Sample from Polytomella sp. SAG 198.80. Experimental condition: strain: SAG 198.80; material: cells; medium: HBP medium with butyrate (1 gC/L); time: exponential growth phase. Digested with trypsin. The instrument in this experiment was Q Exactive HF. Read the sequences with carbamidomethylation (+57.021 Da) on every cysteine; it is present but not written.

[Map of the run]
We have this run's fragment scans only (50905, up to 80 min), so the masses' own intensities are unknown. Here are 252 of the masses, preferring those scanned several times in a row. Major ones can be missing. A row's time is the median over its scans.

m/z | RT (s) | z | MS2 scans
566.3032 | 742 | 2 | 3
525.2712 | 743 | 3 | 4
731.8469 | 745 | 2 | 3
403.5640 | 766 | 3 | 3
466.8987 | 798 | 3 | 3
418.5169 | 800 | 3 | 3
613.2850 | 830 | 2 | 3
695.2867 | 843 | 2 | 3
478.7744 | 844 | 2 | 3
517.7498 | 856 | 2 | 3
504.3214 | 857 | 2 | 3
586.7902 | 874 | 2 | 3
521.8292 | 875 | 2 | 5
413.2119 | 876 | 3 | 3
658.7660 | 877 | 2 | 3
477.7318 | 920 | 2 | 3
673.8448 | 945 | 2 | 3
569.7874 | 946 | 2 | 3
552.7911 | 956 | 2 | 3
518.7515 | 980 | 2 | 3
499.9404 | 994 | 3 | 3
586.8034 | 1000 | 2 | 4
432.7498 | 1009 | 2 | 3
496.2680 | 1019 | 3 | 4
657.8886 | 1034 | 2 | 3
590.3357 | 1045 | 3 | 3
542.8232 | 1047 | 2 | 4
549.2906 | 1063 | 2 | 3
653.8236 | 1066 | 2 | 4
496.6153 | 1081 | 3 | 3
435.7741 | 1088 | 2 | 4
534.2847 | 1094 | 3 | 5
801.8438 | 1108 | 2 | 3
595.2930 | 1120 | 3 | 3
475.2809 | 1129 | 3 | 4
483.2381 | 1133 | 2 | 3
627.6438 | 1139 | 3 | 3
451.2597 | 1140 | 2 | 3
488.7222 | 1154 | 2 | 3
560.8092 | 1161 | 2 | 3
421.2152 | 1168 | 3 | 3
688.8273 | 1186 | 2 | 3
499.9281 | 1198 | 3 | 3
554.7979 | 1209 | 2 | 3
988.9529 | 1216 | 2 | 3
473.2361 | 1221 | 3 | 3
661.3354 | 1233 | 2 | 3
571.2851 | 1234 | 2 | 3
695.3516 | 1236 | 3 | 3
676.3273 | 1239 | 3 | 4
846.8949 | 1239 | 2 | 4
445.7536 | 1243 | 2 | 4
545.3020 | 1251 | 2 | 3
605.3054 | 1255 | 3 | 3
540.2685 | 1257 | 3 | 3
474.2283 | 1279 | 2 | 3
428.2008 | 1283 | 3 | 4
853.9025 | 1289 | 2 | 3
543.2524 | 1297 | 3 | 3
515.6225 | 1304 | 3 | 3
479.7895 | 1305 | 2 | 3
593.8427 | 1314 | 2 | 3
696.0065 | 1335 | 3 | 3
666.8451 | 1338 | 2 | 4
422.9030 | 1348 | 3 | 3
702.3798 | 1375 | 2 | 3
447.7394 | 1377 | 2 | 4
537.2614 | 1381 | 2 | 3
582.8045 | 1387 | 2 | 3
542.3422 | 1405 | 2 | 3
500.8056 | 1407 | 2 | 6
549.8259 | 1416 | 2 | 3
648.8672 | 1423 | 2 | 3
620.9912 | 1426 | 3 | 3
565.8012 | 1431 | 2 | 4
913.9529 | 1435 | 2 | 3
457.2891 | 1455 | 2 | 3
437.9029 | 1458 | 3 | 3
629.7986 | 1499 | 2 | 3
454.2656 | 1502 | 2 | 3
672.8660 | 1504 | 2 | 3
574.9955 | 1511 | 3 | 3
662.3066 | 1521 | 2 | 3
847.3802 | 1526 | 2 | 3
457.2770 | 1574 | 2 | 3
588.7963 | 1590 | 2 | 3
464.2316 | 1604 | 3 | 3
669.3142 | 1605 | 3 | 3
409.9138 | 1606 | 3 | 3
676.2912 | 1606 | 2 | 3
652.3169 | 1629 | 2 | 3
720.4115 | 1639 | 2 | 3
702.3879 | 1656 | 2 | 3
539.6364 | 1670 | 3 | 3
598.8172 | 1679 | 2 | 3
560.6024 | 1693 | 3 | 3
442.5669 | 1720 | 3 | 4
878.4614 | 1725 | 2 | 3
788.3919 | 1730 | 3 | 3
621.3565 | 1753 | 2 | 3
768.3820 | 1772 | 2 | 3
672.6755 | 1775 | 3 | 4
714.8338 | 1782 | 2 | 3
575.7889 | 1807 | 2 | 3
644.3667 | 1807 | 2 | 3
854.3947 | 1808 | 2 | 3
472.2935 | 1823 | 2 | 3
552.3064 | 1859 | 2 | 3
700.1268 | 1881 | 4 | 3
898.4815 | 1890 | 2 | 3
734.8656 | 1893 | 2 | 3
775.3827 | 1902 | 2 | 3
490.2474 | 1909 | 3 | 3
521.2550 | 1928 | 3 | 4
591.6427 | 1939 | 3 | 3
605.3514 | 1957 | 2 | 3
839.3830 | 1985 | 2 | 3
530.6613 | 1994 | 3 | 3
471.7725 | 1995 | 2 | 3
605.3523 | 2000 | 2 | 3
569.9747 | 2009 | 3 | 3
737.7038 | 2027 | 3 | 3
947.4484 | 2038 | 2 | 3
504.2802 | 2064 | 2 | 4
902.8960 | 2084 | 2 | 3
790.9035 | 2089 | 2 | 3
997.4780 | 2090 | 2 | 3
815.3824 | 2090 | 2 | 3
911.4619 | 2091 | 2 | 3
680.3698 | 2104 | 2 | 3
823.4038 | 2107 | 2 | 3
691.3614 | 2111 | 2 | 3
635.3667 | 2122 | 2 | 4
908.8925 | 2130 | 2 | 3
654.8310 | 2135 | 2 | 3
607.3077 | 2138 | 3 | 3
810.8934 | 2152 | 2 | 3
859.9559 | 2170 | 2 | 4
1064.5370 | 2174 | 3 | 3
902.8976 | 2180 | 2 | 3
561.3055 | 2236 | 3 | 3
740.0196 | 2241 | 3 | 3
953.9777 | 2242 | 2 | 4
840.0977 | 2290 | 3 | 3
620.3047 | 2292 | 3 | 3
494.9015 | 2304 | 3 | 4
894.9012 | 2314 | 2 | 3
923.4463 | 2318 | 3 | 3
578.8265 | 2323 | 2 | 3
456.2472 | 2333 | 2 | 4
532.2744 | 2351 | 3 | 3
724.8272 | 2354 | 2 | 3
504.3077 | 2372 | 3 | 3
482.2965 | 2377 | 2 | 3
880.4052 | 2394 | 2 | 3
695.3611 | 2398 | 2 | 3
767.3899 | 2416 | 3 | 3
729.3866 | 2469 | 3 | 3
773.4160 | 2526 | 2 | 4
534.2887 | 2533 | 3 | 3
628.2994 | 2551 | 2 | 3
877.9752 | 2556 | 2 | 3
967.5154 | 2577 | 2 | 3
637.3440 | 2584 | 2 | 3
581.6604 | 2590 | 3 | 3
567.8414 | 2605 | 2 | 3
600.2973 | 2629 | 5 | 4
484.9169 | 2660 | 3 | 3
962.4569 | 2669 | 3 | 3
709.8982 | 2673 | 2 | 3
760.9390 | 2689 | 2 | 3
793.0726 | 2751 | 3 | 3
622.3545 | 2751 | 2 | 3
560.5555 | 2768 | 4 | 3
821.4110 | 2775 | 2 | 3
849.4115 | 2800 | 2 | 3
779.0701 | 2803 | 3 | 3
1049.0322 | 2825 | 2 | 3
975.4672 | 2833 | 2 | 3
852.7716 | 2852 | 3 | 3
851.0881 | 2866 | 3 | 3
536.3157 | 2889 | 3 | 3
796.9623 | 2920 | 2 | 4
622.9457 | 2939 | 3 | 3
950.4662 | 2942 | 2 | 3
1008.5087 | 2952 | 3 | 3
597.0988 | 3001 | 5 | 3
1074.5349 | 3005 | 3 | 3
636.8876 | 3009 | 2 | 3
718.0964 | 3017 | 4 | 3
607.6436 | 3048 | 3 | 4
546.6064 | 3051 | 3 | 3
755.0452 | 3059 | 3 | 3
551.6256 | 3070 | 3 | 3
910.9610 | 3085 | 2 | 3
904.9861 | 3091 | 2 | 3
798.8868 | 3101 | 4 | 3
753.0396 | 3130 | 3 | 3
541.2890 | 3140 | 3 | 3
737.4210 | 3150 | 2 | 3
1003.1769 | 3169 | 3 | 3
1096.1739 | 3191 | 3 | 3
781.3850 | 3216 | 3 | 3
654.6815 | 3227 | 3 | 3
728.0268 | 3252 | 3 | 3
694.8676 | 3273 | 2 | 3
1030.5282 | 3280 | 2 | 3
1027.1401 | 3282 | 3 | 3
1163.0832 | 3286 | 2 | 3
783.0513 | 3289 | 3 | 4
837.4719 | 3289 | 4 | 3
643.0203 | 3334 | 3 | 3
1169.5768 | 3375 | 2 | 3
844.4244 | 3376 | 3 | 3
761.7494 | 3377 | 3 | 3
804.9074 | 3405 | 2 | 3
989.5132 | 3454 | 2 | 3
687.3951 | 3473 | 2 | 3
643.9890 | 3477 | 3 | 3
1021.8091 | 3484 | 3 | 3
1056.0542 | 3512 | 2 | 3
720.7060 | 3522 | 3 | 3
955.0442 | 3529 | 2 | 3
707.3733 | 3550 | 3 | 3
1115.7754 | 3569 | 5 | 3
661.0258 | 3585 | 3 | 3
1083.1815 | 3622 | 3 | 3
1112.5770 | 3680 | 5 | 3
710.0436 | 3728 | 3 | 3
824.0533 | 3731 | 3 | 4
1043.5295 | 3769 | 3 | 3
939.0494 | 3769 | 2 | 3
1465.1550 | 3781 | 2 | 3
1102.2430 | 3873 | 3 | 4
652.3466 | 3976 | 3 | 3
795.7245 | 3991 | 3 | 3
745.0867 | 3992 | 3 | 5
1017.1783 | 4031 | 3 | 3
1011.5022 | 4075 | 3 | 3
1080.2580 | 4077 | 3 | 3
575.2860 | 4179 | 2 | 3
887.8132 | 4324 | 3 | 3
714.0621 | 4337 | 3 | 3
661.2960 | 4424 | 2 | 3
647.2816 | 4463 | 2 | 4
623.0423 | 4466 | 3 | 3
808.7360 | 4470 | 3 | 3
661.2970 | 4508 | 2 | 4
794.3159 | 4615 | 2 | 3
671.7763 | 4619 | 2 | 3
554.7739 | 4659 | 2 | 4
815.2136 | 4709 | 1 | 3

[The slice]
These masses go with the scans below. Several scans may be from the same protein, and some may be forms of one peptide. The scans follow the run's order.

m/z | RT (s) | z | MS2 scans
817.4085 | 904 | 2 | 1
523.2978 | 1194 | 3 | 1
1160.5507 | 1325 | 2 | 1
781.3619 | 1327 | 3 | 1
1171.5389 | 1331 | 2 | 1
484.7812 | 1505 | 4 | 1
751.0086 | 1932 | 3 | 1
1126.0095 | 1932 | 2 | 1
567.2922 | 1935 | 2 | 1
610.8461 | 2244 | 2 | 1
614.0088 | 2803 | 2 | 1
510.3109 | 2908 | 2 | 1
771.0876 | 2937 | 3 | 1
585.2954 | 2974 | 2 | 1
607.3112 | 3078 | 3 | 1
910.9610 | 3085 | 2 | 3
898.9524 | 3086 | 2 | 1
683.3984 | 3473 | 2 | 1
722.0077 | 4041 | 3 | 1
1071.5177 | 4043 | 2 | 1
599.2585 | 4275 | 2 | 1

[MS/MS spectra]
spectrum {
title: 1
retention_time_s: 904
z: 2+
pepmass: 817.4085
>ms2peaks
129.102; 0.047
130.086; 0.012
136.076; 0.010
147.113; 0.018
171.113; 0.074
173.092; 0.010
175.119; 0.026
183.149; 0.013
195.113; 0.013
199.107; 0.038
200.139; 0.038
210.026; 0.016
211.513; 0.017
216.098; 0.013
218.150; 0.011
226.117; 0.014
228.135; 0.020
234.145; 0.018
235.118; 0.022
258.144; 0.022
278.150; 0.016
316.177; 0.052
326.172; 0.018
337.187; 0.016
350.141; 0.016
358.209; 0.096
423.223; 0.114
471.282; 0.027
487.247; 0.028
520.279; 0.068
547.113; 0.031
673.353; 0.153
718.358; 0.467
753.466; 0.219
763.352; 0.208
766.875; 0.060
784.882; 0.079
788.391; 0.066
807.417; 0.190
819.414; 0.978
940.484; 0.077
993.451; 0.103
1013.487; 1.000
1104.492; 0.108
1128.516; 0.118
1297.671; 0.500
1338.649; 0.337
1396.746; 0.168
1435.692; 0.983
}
Hits:
1) TPPPLDPNEPENVSK (confidence 0.99)
Fragment annotation: y1 147.11; y2 234.15; y6 673.35; y9 1013.49; y10 1128.52; y12 1338.65; y13 1435.69; y13^2+ 718.36; y14^2+ 766.88; b2 199.11; y1-18 129.10; y1-17 130.09; b3-18 278.15; a2 171.11; internal PP 195.11; internal PLD 326.17; internal PPLD 423.22; internal PPPLD 520.28

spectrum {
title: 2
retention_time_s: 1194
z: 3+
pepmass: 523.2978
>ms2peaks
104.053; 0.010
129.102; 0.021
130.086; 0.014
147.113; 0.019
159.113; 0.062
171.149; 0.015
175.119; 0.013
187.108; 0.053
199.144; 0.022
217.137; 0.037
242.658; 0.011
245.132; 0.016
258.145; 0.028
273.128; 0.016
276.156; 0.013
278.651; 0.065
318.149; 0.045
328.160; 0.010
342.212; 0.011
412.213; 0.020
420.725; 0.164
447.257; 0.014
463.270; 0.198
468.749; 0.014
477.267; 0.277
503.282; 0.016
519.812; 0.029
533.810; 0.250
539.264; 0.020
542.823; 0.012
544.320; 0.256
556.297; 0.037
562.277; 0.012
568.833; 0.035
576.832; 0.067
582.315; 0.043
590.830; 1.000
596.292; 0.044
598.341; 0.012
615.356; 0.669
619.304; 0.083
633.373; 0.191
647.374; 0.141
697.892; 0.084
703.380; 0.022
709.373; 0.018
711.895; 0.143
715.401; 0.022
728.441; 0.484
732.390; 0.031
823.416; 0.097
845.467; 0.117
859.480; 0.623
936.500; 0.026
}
Hits:
1) LSDSALRPLNPSIGK (confidence 0.75)
2) something else (confidence 0.25)
Fragment annotation: y1 147.11; y3^2+ 159.11; y6 615.36; y7 728.44; b8^2+ 420.73; b9^2+ 477.27; y1-18 129.10; y1-17 130.09; y2-17 187.11; b8-17 823.42; b8-17^2+ 412.21; b9-17 936.50; internal SIG 258.15

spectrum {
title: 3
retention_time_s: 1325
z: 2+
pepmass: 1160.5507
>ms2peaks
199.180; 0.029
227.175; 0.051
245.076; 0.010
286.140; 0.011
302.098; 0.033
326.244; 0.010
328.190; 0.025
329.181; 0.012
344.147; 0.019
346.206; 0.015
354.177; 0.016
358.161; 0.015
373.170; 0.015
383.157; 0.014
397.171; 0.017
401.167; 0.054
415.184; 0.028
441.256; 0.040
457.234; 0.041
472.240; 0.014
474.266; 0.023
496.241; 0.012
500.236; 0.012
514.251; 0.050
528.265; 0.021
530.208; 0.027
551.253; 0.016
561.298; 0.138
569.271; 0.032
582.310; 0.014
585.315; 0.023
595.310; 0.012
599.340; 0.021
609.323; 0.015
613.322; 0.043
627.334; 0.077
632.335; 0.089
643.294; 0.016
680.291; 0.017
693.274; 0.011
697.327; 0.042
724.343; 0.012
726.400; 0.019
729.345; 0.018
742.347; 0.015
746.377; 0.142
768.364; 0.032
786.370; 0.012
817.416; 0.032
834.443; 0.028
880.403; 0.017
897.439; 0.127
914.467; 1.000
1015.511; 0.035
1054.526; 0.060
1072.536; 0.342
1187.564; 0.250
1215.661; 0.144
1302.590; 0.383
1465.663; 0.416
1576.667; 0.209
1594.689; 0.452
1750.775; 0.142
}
Hits:
1) ILVDEGVEYDDGTPANASQQAK (confidence 0.99)
Fragment annotation: y3 346.21; y4 474.27; y5 561.30; y6 632.34; y7 746.38; y8 817.42; y9 914.47; y10 1015.51; y11 1072.54; y12 1187.56; y13 1302.59; y14 1465.66; y15 1594.69; y17 1750.78; b2 227.18; b3 326.24; b6 627.33; b7 726.40; y3-17 329.18; y7-17 729.35; y9-17 897.44; y11-18 1054.53; b6-18 609.32; a2 199.18; a6 599.34; internal DE 245.08; internal EGV 286.14; internal DEG 302.10; internal VDE 344.15; internal PANA 354.18; internal VDEG 401.17; internal EGVE 415.18; internal PANASQ 569.27

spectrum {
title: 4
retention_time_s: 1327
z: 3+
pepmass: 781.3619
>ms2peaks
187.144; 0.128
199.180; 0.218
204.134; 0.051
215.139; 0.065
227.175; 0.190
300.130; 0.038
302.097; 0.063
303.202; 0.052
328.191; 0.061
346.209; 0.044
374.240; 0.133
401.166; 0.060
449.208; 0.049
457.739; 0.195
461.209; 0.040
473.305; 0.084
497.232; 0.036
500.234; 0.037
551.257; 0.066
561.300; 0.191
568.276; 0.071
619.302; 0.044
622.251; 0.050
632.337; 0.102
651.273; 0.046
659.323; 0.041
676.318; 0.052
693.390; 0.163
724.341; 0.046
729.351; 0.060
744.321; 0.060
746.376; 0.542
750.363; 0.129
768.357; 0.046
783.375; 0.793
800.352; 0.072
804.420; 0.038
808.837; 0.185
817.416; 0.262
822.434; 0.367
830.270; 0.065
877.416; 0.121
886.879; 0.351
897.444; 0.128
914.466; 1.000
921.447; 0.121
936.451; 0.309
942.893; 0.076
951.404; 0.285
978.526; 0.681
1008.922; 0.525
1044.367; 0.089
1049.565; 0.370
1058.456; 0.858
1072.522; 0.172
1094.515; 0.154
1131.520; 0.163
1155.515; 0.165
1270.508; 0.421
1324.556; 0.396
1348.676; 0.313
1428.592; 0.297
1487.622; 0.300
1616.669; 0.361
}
Relative to scan 3, the neutral mass is about 21.98 Da heavier. The peaks in common include scan 3's b2, y3, y5, y6, y7, y8, y9 and y11. Moved by the same mass: that scan's y13 to 1324.56, y14 to 1487.62, y15 to 1616.67.
Hits:
1) ILVDEGVEYDDGTPANASQQAK with a sodium ion in place of a proton (+21.982 Da) (unlocalised) (confidence 0.90)
Fragment annotation: y3 346.21; y5 561.30; y6 632.34; y7 746.38; y8 817.42; y9 914.47; y9^2+ 457.74; y11 1072.52; y13 1324.56; y14 1487.62; y14^2+ 744.32; y15 1616.67; y15^2+ 808.84; y17^2+ 886.88; y18^2+ 951.40; y19^2+ 1008.92; y20^2+ 1058.46; b2 227.18; b10 1155.52; b13 1428.59; y7-17 729.35; y9-17 897.44; y18-17^2+ 942.89; a2 199.18; internal DEG 302.10; internal VDEG 401.17

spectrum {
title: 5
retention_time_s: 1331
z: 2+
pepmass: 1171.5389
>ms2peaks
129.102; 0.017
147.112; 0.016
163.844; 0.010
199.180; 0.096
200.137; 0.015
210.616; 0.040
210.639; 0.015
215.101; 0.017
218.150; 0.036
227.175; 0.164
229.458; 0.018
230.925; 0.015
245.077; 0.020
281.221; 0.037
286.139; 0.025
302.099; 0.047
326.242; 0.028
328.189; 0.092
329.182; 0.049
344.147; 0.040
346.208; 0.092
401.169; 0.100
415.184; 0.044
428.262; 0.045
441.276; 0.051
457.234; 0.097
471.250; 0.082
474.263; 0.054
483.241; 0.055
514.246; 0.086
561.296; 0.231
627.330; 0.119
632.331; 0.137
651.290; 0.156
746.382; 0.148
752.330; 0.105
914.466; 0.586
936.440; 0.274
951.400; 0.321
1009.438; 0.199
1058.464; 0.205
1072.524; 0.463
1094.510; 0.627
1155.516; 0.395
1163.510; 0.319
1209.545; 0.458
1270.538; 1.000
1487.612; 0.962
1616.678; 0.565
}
Same neutral mass as scan 4, in a different charge state and at about the same time. A modification may sit on another residue here, which would move the fragments between the two sites. Shared peaks include that scan's y6, y7, y9, y11, y14, y15, y18^2+ and y20^2+.
Hits:
1) ILVDEGVEYDDGTPANASQQAK and a sodium ion in place of a proton (+21.982 Da), position not fixed by the fragments (confidence 0.90)
Fragment annotation: y1 147.11; y2 218.15; y3 346.21; y4 474.26; y5 561.30; y6 632.33; y7 746.38; y9 914.47; y11 1072.52; y12 1209.55; y14 1487.61; y15 1616.68; y18^2+ 951.40; y20^2+ 1058.46; b2 227.18; b3 326.24; b4 441.28; b6 627.33; b11 1270.54; y1-18 129.10; y2-18 200.14; y3-17 329.18; y4-17 457.23; a2 199.18; internal VD 215.10; internal DE 245.08; internal EGV 286.14; internal DEG 302.10; internal VDEG 401.17; internal EGVE 415.18

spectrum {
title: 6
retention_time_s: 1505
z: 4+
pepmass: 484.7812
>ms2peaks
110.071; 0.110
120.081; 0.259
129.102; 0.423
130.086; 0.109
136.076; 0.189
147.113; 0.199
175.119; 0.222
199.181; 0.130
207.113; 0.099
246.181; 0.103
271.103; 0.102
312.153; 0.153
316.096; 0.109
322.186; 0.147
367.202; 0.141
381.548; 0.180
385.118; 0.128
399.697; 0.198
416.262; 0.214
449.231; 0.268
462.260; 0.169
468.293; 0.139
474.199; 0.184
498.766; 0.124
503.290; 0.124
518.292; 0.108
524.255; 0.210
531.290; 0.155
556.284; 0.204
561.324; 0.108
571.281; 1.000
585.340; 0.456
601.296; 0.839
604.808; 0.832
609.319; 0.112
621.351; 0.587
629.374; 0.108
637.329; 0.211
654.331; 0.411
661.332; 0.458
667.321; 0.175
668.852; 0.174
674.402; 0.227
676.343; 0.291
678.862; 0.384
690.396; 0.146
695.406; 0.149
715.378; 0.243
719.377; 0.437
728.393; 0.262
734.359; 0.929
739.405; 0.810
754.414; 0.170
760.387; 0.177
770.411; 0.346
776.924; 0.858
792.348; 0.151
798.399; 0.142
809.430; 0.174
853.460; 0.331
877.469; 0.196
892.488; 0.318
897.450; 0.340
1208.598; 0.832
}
Hits:
1) AAIKPVDVHIFREDVVK (confidence 0.99)
Fragment annotation: y1 147.11; y2 246.18; y7 892.49; y8^2+ 503.29; y9^3+ 381.55; y10^2+ 621.35; y11^2+ 678.86; y12^2+ 728.39; y13^2+ 776.92; y13^3+ 518.29; b7 695.41; b12^2+ 674.40; b14^3+ 531.29; y1-18 129.10; y1-17 130.09; internal PVD 312.15; Imm-H 110.07; Imm-F 120.08

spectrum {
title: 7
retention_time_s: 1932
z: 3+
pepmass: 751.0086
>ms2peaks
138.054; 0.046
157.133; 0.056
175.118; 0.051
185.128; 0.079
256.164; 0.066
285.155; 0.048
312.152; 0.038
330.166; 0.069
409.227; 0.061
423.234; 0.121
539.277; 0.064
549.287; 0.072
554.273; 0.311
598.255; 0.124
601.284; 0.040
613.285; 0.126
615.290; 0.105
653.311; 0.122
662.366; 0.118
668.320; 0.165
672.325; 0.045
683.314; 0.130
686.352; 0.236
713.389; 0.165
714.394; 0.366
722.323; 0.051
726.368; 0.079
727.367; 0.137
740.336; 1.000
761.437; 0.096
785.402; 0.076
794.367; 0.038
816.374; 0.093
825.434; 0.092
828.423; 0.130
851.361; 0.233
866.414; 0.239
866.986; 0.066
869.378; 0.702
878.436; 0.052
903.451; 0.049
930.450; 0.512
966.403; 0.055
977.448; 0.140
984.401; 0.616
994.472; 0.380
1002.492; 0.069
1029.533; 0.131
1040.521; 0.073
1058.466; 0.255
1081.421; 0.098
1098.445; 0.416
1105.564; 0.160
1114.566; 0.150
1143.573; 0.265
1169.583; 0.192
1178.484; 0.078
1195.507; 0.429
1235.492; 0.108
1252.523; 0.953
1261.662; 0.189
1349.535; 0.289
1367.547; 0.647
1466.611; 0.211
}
Hits:
1) ALAAETEVVDGPNDEGEMFTR (confidence 0.99)
Fragment annotation: y1 175.12; y3 423.23; y4 554.27; y5 683.31; y6 740.34; y7 869.38; y8 984.40; y9 1098.45; y10 1195.51; y10^2+ 598.26; y11 1252.52; y12 1367.55; y13 1466.61; b2 185.13; b3 256.16; b8 785.40; y6-18 722.32; y7-18 851.36; y8-18 966.40; y9-17 1081.42; y10-17 1178.48; y11-17 1235.49; y12-18 1349.54; b6-18 539.28; b7-18 668.32; a2 157.13; internal TEV-18 312.15; internal TEV 330.17

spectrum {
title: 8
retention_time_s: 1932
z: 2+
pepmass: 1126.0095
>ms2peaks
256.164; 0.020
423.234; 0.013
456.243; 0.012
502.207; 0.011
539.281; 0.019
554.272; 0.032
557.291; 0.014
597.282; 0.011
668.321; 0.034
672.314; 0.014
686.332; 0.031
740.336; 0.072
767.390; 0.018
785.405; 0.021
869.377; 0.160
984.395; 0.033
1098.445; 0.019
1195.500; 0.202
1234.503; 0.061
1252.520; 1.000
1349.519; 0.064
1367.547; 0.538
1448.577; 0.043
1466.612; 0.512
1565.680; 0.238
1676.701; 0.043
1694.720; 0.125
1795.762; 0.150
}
Same neutral mass as scan 7, in a different charge state and at about the same time. The peaks in common include scan 7's y6, y7, y8, y9, y10, y11, y12 and y13.
Hits:
1) ALAAETEVVDGPNDEGEMFTR (confidence 0.99)
Fragment annotation: y3 423.23; y4 554.27; y6 740.34; y7 869.38; y8 984.40; y9 1098.45; y10 1195.50; y11 1252.52; y12 1367.55; y13 1466.61; y14 1565.68; y15 1694.72; y16 1795.76; b3 256.16; b5 456.24; b6 557.29; b7 686.33; b8 785.41; y11-18 1234.50; y15-18 1676.70; b6-18 539.28; b7-18 668.32; b8-18 767.39

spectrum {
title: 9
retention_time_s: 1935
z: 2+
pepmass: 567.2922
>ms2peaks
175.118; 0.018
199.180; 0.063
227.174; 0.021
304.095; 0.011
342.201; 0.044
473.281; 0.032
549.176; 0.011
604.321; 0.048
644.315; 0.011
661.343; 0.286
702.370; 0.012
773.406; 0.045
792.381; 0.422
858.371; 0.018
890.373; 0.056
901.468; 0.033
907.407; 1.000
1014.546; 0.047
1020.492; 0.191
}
Hits:
1) ILDPQQYEK (confidence 0.70)
2) something else (confidence 0.30)
Fragment annotation: y6 792.38; y7 907.41; y8 1020.49; b2 227.17; b3 342.20; y7-17 890.37; a2 199.18

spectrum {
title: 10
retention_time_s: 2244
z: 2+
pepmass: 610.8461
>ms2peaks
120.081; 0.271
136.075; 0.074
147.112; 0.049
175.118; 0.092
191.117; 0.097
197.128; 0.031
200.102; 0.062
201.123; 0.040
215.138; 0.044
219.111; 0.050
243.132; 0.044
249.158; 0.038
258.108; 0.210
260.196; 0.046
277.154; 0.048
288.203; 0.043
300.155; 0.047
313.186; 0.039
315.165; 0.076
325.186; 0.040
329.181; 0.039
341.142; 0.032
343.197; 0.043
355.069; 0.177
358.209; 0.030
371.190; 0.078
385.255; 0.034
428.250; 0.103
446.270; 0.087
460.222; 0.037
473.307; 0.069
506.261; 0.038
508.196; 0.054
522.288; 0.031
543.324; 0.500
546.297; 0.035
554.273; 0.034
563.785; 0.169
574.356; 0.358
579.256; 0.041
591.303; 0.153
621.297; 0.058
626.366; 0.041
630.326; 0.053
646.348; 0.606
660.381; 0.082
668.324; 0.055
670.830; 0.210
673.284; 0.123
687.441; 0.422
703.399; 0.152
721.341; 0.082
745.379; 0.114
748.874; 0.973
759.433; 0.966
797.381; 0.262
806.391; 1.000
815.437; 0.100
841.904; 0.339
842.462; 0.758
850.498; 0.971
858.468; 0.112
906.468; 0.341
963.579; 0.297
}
Hits:
1) AGELYITNVLK (confidence 0.99)
Fragment annotation: y1 147.11; y2 260.20; y4 473.31; y5 574.36; y6 687.44; y7 850.50; y8 963.58; b3 258.11; b4 371.19; a4 343.20; internal GEL 300.16; internal TNV 315.17; internal ITN 329.18; internal ITNV 428.25; Imm-Y 136.08

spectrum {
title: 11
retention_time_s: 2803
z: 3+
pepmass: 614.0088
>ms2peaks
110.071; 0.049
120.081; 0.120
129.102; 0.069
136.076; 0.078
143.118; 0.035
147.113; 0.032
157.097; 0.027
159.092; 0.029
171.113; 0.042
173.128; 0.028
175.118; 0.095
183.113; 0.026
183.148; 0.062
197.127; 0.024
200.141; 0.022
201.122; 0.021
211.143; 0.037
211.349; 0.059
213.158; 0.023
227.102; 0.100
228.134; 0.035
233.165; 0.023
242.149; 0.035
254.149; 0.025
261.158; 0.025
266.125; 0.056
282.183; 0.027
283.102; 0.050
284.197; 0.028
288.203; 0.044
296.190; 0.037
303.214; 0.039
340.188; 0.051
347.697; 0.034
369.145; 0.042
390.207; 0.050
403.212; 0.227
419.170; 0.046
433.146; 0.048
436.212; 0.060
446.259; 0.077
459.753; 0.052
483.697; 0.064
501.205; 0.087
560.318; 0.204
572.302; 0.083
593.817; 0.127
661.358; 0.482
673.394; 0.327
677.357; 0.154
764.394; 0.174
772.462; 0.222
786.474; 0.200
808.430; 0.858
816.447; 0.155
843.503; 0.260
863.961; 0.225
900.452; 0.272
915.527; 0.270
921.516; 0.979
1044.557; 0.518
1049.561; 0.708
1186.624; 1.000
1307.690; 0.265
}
Hits:
1) IPEISIHQLFTGIQSR picked at isotope +1 (confidence 0.99)
Fragment annotation: y1 175.12; y3 390.21; y5 560.32; y6 661.36; y7 808.43; y8 921.52; y9 1049.56; y10 1186.62; y10^2+ 593.82; b2 211.14; b3 340.19; b8^2+ 459.75; a2 183.15; internal GI-28 143.12; internal GI 171.11; internal IS-28 173.13; internal IS-18 183.11; internal IS 201.12; internal PE 227.10; internal LF-28 233.17; internal QL 242.15; internal LF 261.16; internal HQ 266.13; internal PEISIH 677.36; Imm-H 110.07; Imm-F 120.08

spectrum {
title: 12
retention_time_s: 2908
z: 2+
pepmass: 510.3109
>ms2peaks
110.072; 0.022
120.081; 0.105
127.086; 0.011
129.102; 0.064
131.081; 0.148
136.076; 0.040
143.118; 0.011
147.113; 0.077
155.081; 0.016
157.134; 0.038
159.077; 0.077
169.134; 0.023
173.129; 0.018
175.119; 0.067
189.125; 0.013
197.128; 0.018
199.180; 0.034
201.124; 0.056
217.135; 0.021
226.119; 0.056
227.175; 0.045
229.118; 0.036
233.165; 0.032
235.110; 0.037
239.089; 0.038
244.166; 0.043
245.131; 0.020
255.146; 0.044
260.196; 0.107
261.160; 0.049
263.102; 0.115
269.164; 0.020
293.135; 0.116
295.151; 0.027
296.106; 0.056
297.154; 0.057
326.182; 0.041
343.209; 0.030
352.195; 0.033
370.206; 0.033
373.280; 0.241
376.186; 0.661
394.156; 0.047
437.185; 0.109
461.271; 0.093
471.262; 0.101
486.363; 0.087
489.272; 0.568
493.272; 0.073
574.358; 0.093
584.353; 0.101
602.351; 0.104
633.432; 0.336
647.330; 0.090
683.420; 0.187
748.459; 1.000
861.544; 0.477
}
Hits:
1) SAIDFILLK (confidence 0.99)
Fragment annotation: y1 147.11; y2 260.20; y3 373.28; y4 486.36; y5 633.43; y6 748.46; y7 861.54; b2 159.08; y1-18 129.10; a2 131.08; a3 244.17; internal IL-28 199.18; internal ID-28 201.12; internal IL 227.18; internal ID 229.12; internal FI-28 233.17; internal DF-28 235.11; internal FI 261.16; internal DF 263.10; internal IDF 376.19; internal IDFI 489.27; Imm-F 120.08

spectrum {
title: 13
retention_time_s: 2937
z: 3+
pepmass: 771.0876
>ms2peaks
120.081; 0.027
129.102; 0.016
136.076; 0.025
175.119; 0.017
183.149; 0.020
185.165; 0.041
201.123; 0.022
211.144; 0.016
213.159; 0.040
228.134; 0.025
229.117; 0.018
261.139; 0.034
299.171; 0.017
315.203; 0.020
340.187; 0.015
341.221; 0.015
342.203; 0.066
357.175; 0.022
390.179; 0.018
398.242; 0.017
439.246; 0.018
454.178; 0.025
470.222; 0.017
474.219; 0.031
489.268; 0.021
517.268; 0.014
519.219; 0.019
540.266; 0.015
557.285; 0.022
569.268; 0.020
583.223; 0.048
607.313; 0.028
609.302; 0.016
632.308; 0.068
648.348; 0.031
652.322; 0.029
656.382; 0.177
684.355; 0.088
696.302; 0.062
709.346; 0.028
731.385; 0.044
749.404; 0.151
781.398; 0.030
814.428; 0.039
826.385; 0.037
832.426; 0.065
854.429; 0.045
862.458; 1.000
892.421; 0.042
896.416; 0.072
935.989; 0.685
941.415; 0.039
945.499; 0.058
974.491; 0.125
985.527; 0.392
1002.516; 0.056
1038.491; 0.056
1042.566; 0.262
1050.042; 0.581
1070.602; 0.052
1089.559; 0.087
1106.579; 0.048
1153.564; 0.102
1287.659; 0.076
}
Hits:
1) VLEVFPEADRLPPQIFVEGR (confidence 0.99)
Fragment annotation: y1 175.12; y5 607.31; y8 945.50; y9 1042.57; y11^2+ 656.38; y13^2+ 749.40; y15^2+ 862.46; y16^2+ 935.99; y17^2+ 985.53; y18^2+ 1050.04; y19^2+ 1106.58; b2 213.16; b3 342.20; b7 814.43; a2 185.17; internal LP-28 183.15; internal EV-28 201.12; internal LP 211.14; internal EV 229.12; internal LEVF 489.27; internal PEADR 569.27; Imm-F 120.08

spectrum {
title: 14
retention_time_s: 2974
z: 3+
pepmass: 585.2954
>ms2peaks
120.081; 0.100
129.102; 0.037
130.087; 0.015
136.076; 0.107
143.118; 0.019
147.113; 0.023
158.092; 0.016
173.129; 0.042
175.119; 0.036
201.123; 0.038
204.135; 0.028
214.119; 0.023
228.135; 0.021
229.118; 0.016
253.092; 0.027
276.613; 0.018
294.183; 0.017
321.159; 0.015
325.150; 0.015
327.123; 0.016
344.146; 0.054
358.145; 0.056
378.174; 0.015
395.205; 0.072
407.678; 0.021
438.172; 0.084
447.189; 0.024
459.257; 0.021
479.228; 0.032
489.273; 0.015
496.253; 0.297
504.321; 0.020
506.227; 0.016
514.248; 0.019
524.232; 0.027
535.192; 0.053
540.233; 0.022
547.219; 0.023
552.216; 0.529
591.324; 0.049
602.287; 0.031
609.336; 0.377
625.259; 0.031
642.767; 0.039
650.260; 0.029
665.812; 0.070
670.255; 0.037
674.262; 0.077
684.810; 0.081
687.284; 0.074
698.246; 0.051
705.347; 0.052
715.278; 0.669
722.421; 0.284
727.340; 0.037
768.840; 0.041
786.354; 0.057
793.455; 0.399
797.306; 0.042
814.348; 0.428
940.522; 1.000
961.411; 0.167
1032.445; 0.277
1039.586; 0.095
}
Hits:
1) HDGQNYVFALLTGYR (confidence 0.99)
Fragment annotation: y1 175.12; y3 395.21; y4 496.25; y5 609.34; y6 722.42; y7 793.46; y8 940.52; y9 1039.59; b2 253.09; b4 438.17; b5 552.22; b5^2+ 276.61; b6 715.28; b6^2+ 358.15; b7 814.35; b7^2+ 407.68; b8 961.41; b9 1032.45; y1-17 158.09; y2-17 321.16; y3-17 378.17; y4-17 479.23; y5-18 591.32; b5-17 535.19; b6-17 698.25; a6 687.28; a7 786.35; Imm-F 120.08; Imm-Y 136.08

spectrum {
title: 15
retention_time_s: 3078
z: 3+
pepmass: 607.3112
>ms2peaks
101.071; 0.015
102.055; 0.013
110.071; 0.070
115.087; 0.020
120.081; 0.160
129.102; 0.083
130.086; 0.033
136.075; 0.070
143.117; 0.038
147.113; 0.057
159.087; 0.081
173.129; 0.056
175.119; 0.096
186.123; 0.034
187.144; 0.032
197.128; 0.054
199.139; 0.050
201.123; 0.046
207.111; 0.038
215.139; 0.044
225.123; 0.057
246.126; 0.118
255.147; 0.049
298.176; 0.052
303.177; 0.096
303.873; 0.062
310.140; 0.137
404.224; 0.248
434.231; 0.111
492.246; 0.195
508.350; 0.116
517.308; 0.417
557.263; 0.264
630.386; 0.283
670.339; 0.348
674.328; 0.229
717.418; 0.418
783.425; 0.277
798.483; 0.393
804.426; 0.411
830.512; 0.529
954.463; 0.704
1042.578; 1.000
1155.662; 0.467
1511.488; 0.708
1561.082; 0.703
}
Hits:
1) FSNGGAFPPDLSLITGAR (confidence 0.90)
Fragment annotation: y1 175.12; y3 303.18; y4 404.22; y5 517.31; y6 630.39; y7 717.42; y8 830.51; y10 1042.58; a2 207.11; internal PPD 310.14; Imm-F 120.08

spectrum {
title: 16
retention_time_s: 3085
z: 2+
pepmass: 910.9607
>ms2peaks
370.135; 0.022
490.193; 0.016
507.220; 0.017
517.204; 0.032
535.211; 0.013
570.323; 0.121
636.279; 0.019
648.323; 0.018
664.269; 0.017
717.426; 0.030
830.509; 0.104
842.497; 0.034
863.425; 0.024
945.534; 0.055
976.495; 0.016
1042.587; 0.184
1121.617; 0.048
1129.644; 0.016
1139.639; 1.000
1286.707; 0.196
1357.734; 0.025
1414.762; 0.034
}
Compared with scan 15, the neutral mass is about 1.00 Da heavier. Shared peaks include scan 15's y7, y8 and y10.
Hits:
1) FSN[Deamidated]GGAFPPDLSLITGAR (confidence 0.85)
2) something else (confidence 0.15)
Fragment annotation: y7 717.43; y8 830.51; y9 945.53; y10 1042.59; y11 1139.64; y11^2+ 570.32; y12 1286.71; y13 1357.73; y14 1414.76; b6 535.21; b6-18 517.20; b7-18 664.27; a6 507.22

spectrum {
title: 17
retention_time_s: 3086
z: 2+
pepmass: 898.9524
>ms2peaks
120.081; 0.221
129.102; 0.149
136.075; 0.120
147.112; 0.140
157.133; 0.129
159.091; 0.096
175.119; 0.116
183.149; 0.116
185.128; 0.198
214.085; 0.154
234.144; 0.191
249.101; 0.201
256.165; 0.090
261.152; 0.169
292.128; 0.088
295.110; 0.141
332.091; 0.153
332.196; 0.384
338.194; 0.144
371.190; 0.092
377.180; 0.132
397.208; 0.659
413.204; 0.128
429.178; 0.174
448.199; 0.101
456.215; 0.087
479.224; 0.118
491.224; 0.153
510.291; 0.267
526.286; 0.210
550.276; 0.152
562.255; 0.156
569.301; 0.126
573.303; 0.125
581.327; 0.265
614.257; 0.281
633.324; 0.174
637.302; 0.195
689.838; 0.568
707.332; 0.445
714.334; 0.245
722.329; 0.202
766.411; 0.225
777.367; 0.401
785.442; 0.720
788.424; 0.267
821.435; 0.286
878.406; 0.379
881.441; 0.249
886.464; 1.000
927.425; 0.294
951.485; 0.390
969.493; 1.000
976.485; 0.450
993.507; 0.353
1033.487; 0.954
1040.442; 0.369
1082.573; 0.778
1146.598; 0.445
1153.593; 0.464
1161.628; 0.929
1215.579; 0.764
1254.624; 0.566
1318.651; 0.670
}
Hits:
1) ALFM[Oxidation]TALM[Oxidation]TGFAIYSK (confidence 0.99)
Fragment annotation: y1 147.11; y2 234.14; y3 397.21; y4 510.29; y5 581.33; y8 886.46; b2 185.13; b3 332.20; y1-18 129.10; a2 157.13; internal TGFA 377.18; Imm-F 120.08; Imm-Y 136.08

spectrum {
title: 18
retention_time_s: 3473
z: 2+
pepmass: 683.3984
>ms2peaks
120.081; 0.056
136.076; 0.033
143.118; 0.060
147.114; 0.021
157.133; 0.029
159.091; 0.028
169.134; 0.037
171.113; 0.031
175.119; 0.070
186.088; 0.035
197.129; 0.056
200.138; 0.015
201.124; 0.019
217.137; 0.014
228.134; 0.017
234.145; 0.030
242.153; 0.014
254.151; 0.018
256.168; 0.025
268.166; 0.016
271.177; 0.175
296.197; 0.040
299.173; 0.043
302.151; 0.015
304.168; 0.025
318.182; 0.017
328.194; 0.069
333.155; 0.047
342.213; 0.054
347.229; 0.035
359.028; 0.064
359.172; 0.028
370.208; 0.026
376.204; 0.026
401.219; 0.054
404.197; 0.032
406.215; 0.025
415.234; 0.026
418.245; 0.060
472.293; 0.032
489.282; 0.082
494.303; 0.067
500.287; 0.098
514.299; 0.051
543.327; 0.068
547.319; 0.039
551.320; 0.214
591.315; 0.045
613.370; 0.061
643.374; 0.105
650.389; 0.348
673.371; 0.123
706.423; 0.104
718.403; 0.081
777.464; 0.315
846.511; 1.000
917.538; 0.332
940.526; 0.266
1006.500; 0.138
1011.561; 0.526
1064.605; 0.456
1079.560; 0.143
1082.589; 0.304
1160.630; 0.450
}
Hits:
1) VALAAYAASFLIR (confidence 0.99)
Fragment annotation: y1 175.12; y6 706.42; y7 777.46; y8 940.53; y9 1011.56; y10 1082.59; b2 171.11; y2-17 271.18; a2 143.12; internal ALA 256.17; Imm-F 120.08; Imm-Y 136.08
Probably co-isolated: AGGIFAPVVGFLSK, 2+, precursor 681.89. Ions: y1 147.11; b3 186.09; y2 234.15; b4 299.17; y3 347.23; y5 551.32; y6 650.39; y8 846.51

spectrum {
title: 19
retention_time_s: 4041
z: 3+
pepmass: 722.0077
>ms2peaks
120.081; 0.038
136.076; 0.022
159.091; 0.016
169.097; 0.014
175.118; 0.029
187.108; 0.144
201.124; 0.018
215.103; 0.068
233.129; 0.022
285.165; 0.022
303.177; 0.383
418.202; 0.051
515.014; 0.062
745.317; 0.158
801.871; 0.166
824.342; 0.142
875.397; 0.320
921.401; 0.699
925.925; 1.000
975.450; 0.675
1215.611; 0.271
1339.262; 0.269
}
Hits: not identified

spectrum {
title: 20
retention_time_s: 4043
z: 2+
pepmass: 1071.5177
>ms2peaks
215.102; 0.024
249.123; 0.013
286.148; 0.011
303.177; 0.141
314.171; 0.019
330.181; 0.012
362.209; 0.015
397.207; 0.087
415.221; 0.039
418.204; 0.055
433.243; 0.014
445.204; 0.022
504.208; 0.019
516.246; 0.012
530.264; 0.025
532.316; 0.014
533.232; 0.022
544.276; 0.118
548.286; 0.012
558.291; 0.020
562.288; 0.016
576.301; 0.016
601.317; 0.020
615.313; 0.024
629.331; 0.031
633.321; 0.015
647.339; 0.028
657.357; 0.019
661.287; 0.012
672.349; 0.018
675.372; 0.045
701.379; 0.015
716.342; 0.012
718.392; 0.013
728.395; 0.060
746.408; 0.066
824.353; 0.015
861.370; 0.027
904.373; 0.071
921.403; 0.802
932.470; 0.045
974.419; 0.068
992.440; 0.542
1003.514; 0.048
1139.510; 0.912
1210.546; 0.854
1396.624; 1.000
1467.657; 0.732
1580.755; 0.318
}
Hits:
1) DVVTFLAWAFAPYQDDQR (confidence 0.99)
Fragment annotation: y2 303.18; y3 418.20; y4 533.23; y5 661.29; y6 824.35; y7 921.40; y8 992.44; y9 1139.51; y10 1210.55; y11 1396.62; y12 1467.66; y13 1580.76; b2 215.10; b3 314.17; b4 415.22; b5 562.29; b6 675.37; b7 746.41; b9 1003.51; y2-17 286.15; y7-17 904.37; b4-18 397.21; b5-18 544.28; b6-18 657.36; b7-18 728.40; internal TF 249.12; internal TFL 362.21; internal TFLA 433.24; internal PYQD 504.21

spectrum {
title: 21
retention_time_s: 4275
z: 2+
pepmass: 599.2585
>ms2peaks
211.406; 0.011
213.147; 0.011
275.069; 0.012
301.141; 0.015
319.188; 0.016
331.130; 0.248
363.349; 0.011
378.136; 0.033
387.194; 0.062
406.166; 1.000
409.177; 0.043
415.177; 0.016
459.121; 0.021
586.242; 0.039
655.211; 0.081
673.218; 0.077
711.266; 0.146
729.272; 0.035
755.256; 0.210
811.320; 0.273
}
Hits: unassigned

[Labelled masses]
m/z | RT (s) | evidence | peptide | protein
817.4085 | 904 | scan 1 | TPPPLDPNEPENVSK | lipoyl synthase (A0A7S0UM62)
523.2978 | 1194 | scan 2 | LSDSALRPLNPSIGK (uncertain) | Uncharacterized protein (A0A7S0YII3), if the peptide is right
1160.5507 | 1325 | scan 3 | ILVDEGVEYDDGTPANASQQAK | Cytochrome c domain-containing protein (A0A7S0V9L0)
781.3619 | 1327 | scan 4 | ILVDEGVEYDDGTPANASQQAK and a sodium ion in place of a proton (+21.982 Da), position not fixed by the fragments | Cytochrome c domain-containing protein (A0A7S0V9L0)
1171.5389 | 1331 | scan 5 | ILVDEGVEYDDGTPANASQQAK with a sodium ion in place of a proton (+21.982 Da); the site is not settled | Cytochrome c domain-containing protein (A0A7S0V9L0)
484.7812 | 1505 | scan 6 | AAIKPVDVHIFREDVVK | KOW domain-containing protein (A0A7S0VP55)
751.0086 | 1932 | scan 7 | ALAAETEVVDGPNDEGEMFTR | Cytochrome c domain-containing protein (A0A7S0V9L0)
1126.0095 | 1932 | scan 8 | ALAAETEVVDGPNDEGEMFTR | Cytochrome c domain-containing protein (A0A7S0V9L0)
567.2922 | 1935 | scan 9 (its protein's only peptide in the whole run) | ILDPQQYEK (uncertain) | Uncharacterized protein (A0A7S0V1I8), if the peptide is right (rests on one peptide)
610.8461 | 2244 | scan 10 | AGELYITNVLK | lipoyl synthase (A0A7S0UM62)
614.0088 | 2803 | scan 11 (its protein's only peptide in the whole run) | IPEISIHQLFTGIQSR picked at isotope +1 | AAA+ ATPase domain-containing protein (A0A7S0YFJ2) (rests on one peptide)
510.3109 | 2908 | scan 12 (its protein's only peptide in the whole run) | SAIDFILLK | Serine aminopeptidase S33 domain-containing protein (A0A7S0VNT9) (rests on one peptide)
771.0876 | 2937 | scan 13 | VLEVFPEADRLPPQIFVEGR | KOW domain-containing protein (A0A7S0VP55)
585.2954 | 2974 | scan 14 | HDGQNYVFALLTGYR | Cytochrome c domain-containing protein (A0A7S0V9L0)
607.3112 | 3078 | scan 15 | FSNGGAFPPDLSLITGAR | Cytochrome c domain-containing protein (A0A7S0V9L0)
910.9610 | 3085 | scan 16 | FSN[Deamidated]GGAFPPDLSLITGAR | Cytochrome c domain-containing protein (A0A7S0V9L0)
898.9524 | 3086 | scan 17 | ALFM[Oxidation]TALM[Oxidation]TGFAIYSK | Cytochrome c domain-containing protein (A0A7S0V9L0)
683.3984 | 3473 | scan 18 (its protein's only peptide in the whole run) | VALAAYAASFLIR | ATP-dependent (S)-NAD(P)H-hydrate dehydratase (A0A7S0YE54) (rests on one peptide)
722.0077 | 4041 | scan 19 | unknown | -
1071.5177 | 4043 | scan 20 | DVVTFLAWAFAPYQDDQR | Cytochrome c domain-containing protein (A0A7S0V9L0)
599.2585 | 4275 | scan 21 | unknown | -

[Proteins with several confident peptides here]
- Scans 1 and 10: 2 peptides of lipoyl synthase (PPAR00522_LOCUS468, A0A7S0UM62, Polytomella parva). These scans cover residues 203-217 and 407-417 of its 435 residues.
- Scans 3, 4, 5, 7, 8, 14, 15, 16, 17 and 20: 6 peptides of Cytochrome c domain-containing protein (PPAR00522_LOCUS13016, A0A7S0V9L0, Polytomella parva). These scans cover residues 131-151, 171-203, 231-270 and 276-291 of its 309 residues.
- Scans 6 and 13: 2 peptides of KOW domain-containing protein (PPAR00522_LOCUS21718, A0A7S0VP55, Polytomella parva). These scans cover residues 14-30 and 43-62 of its 185 residues.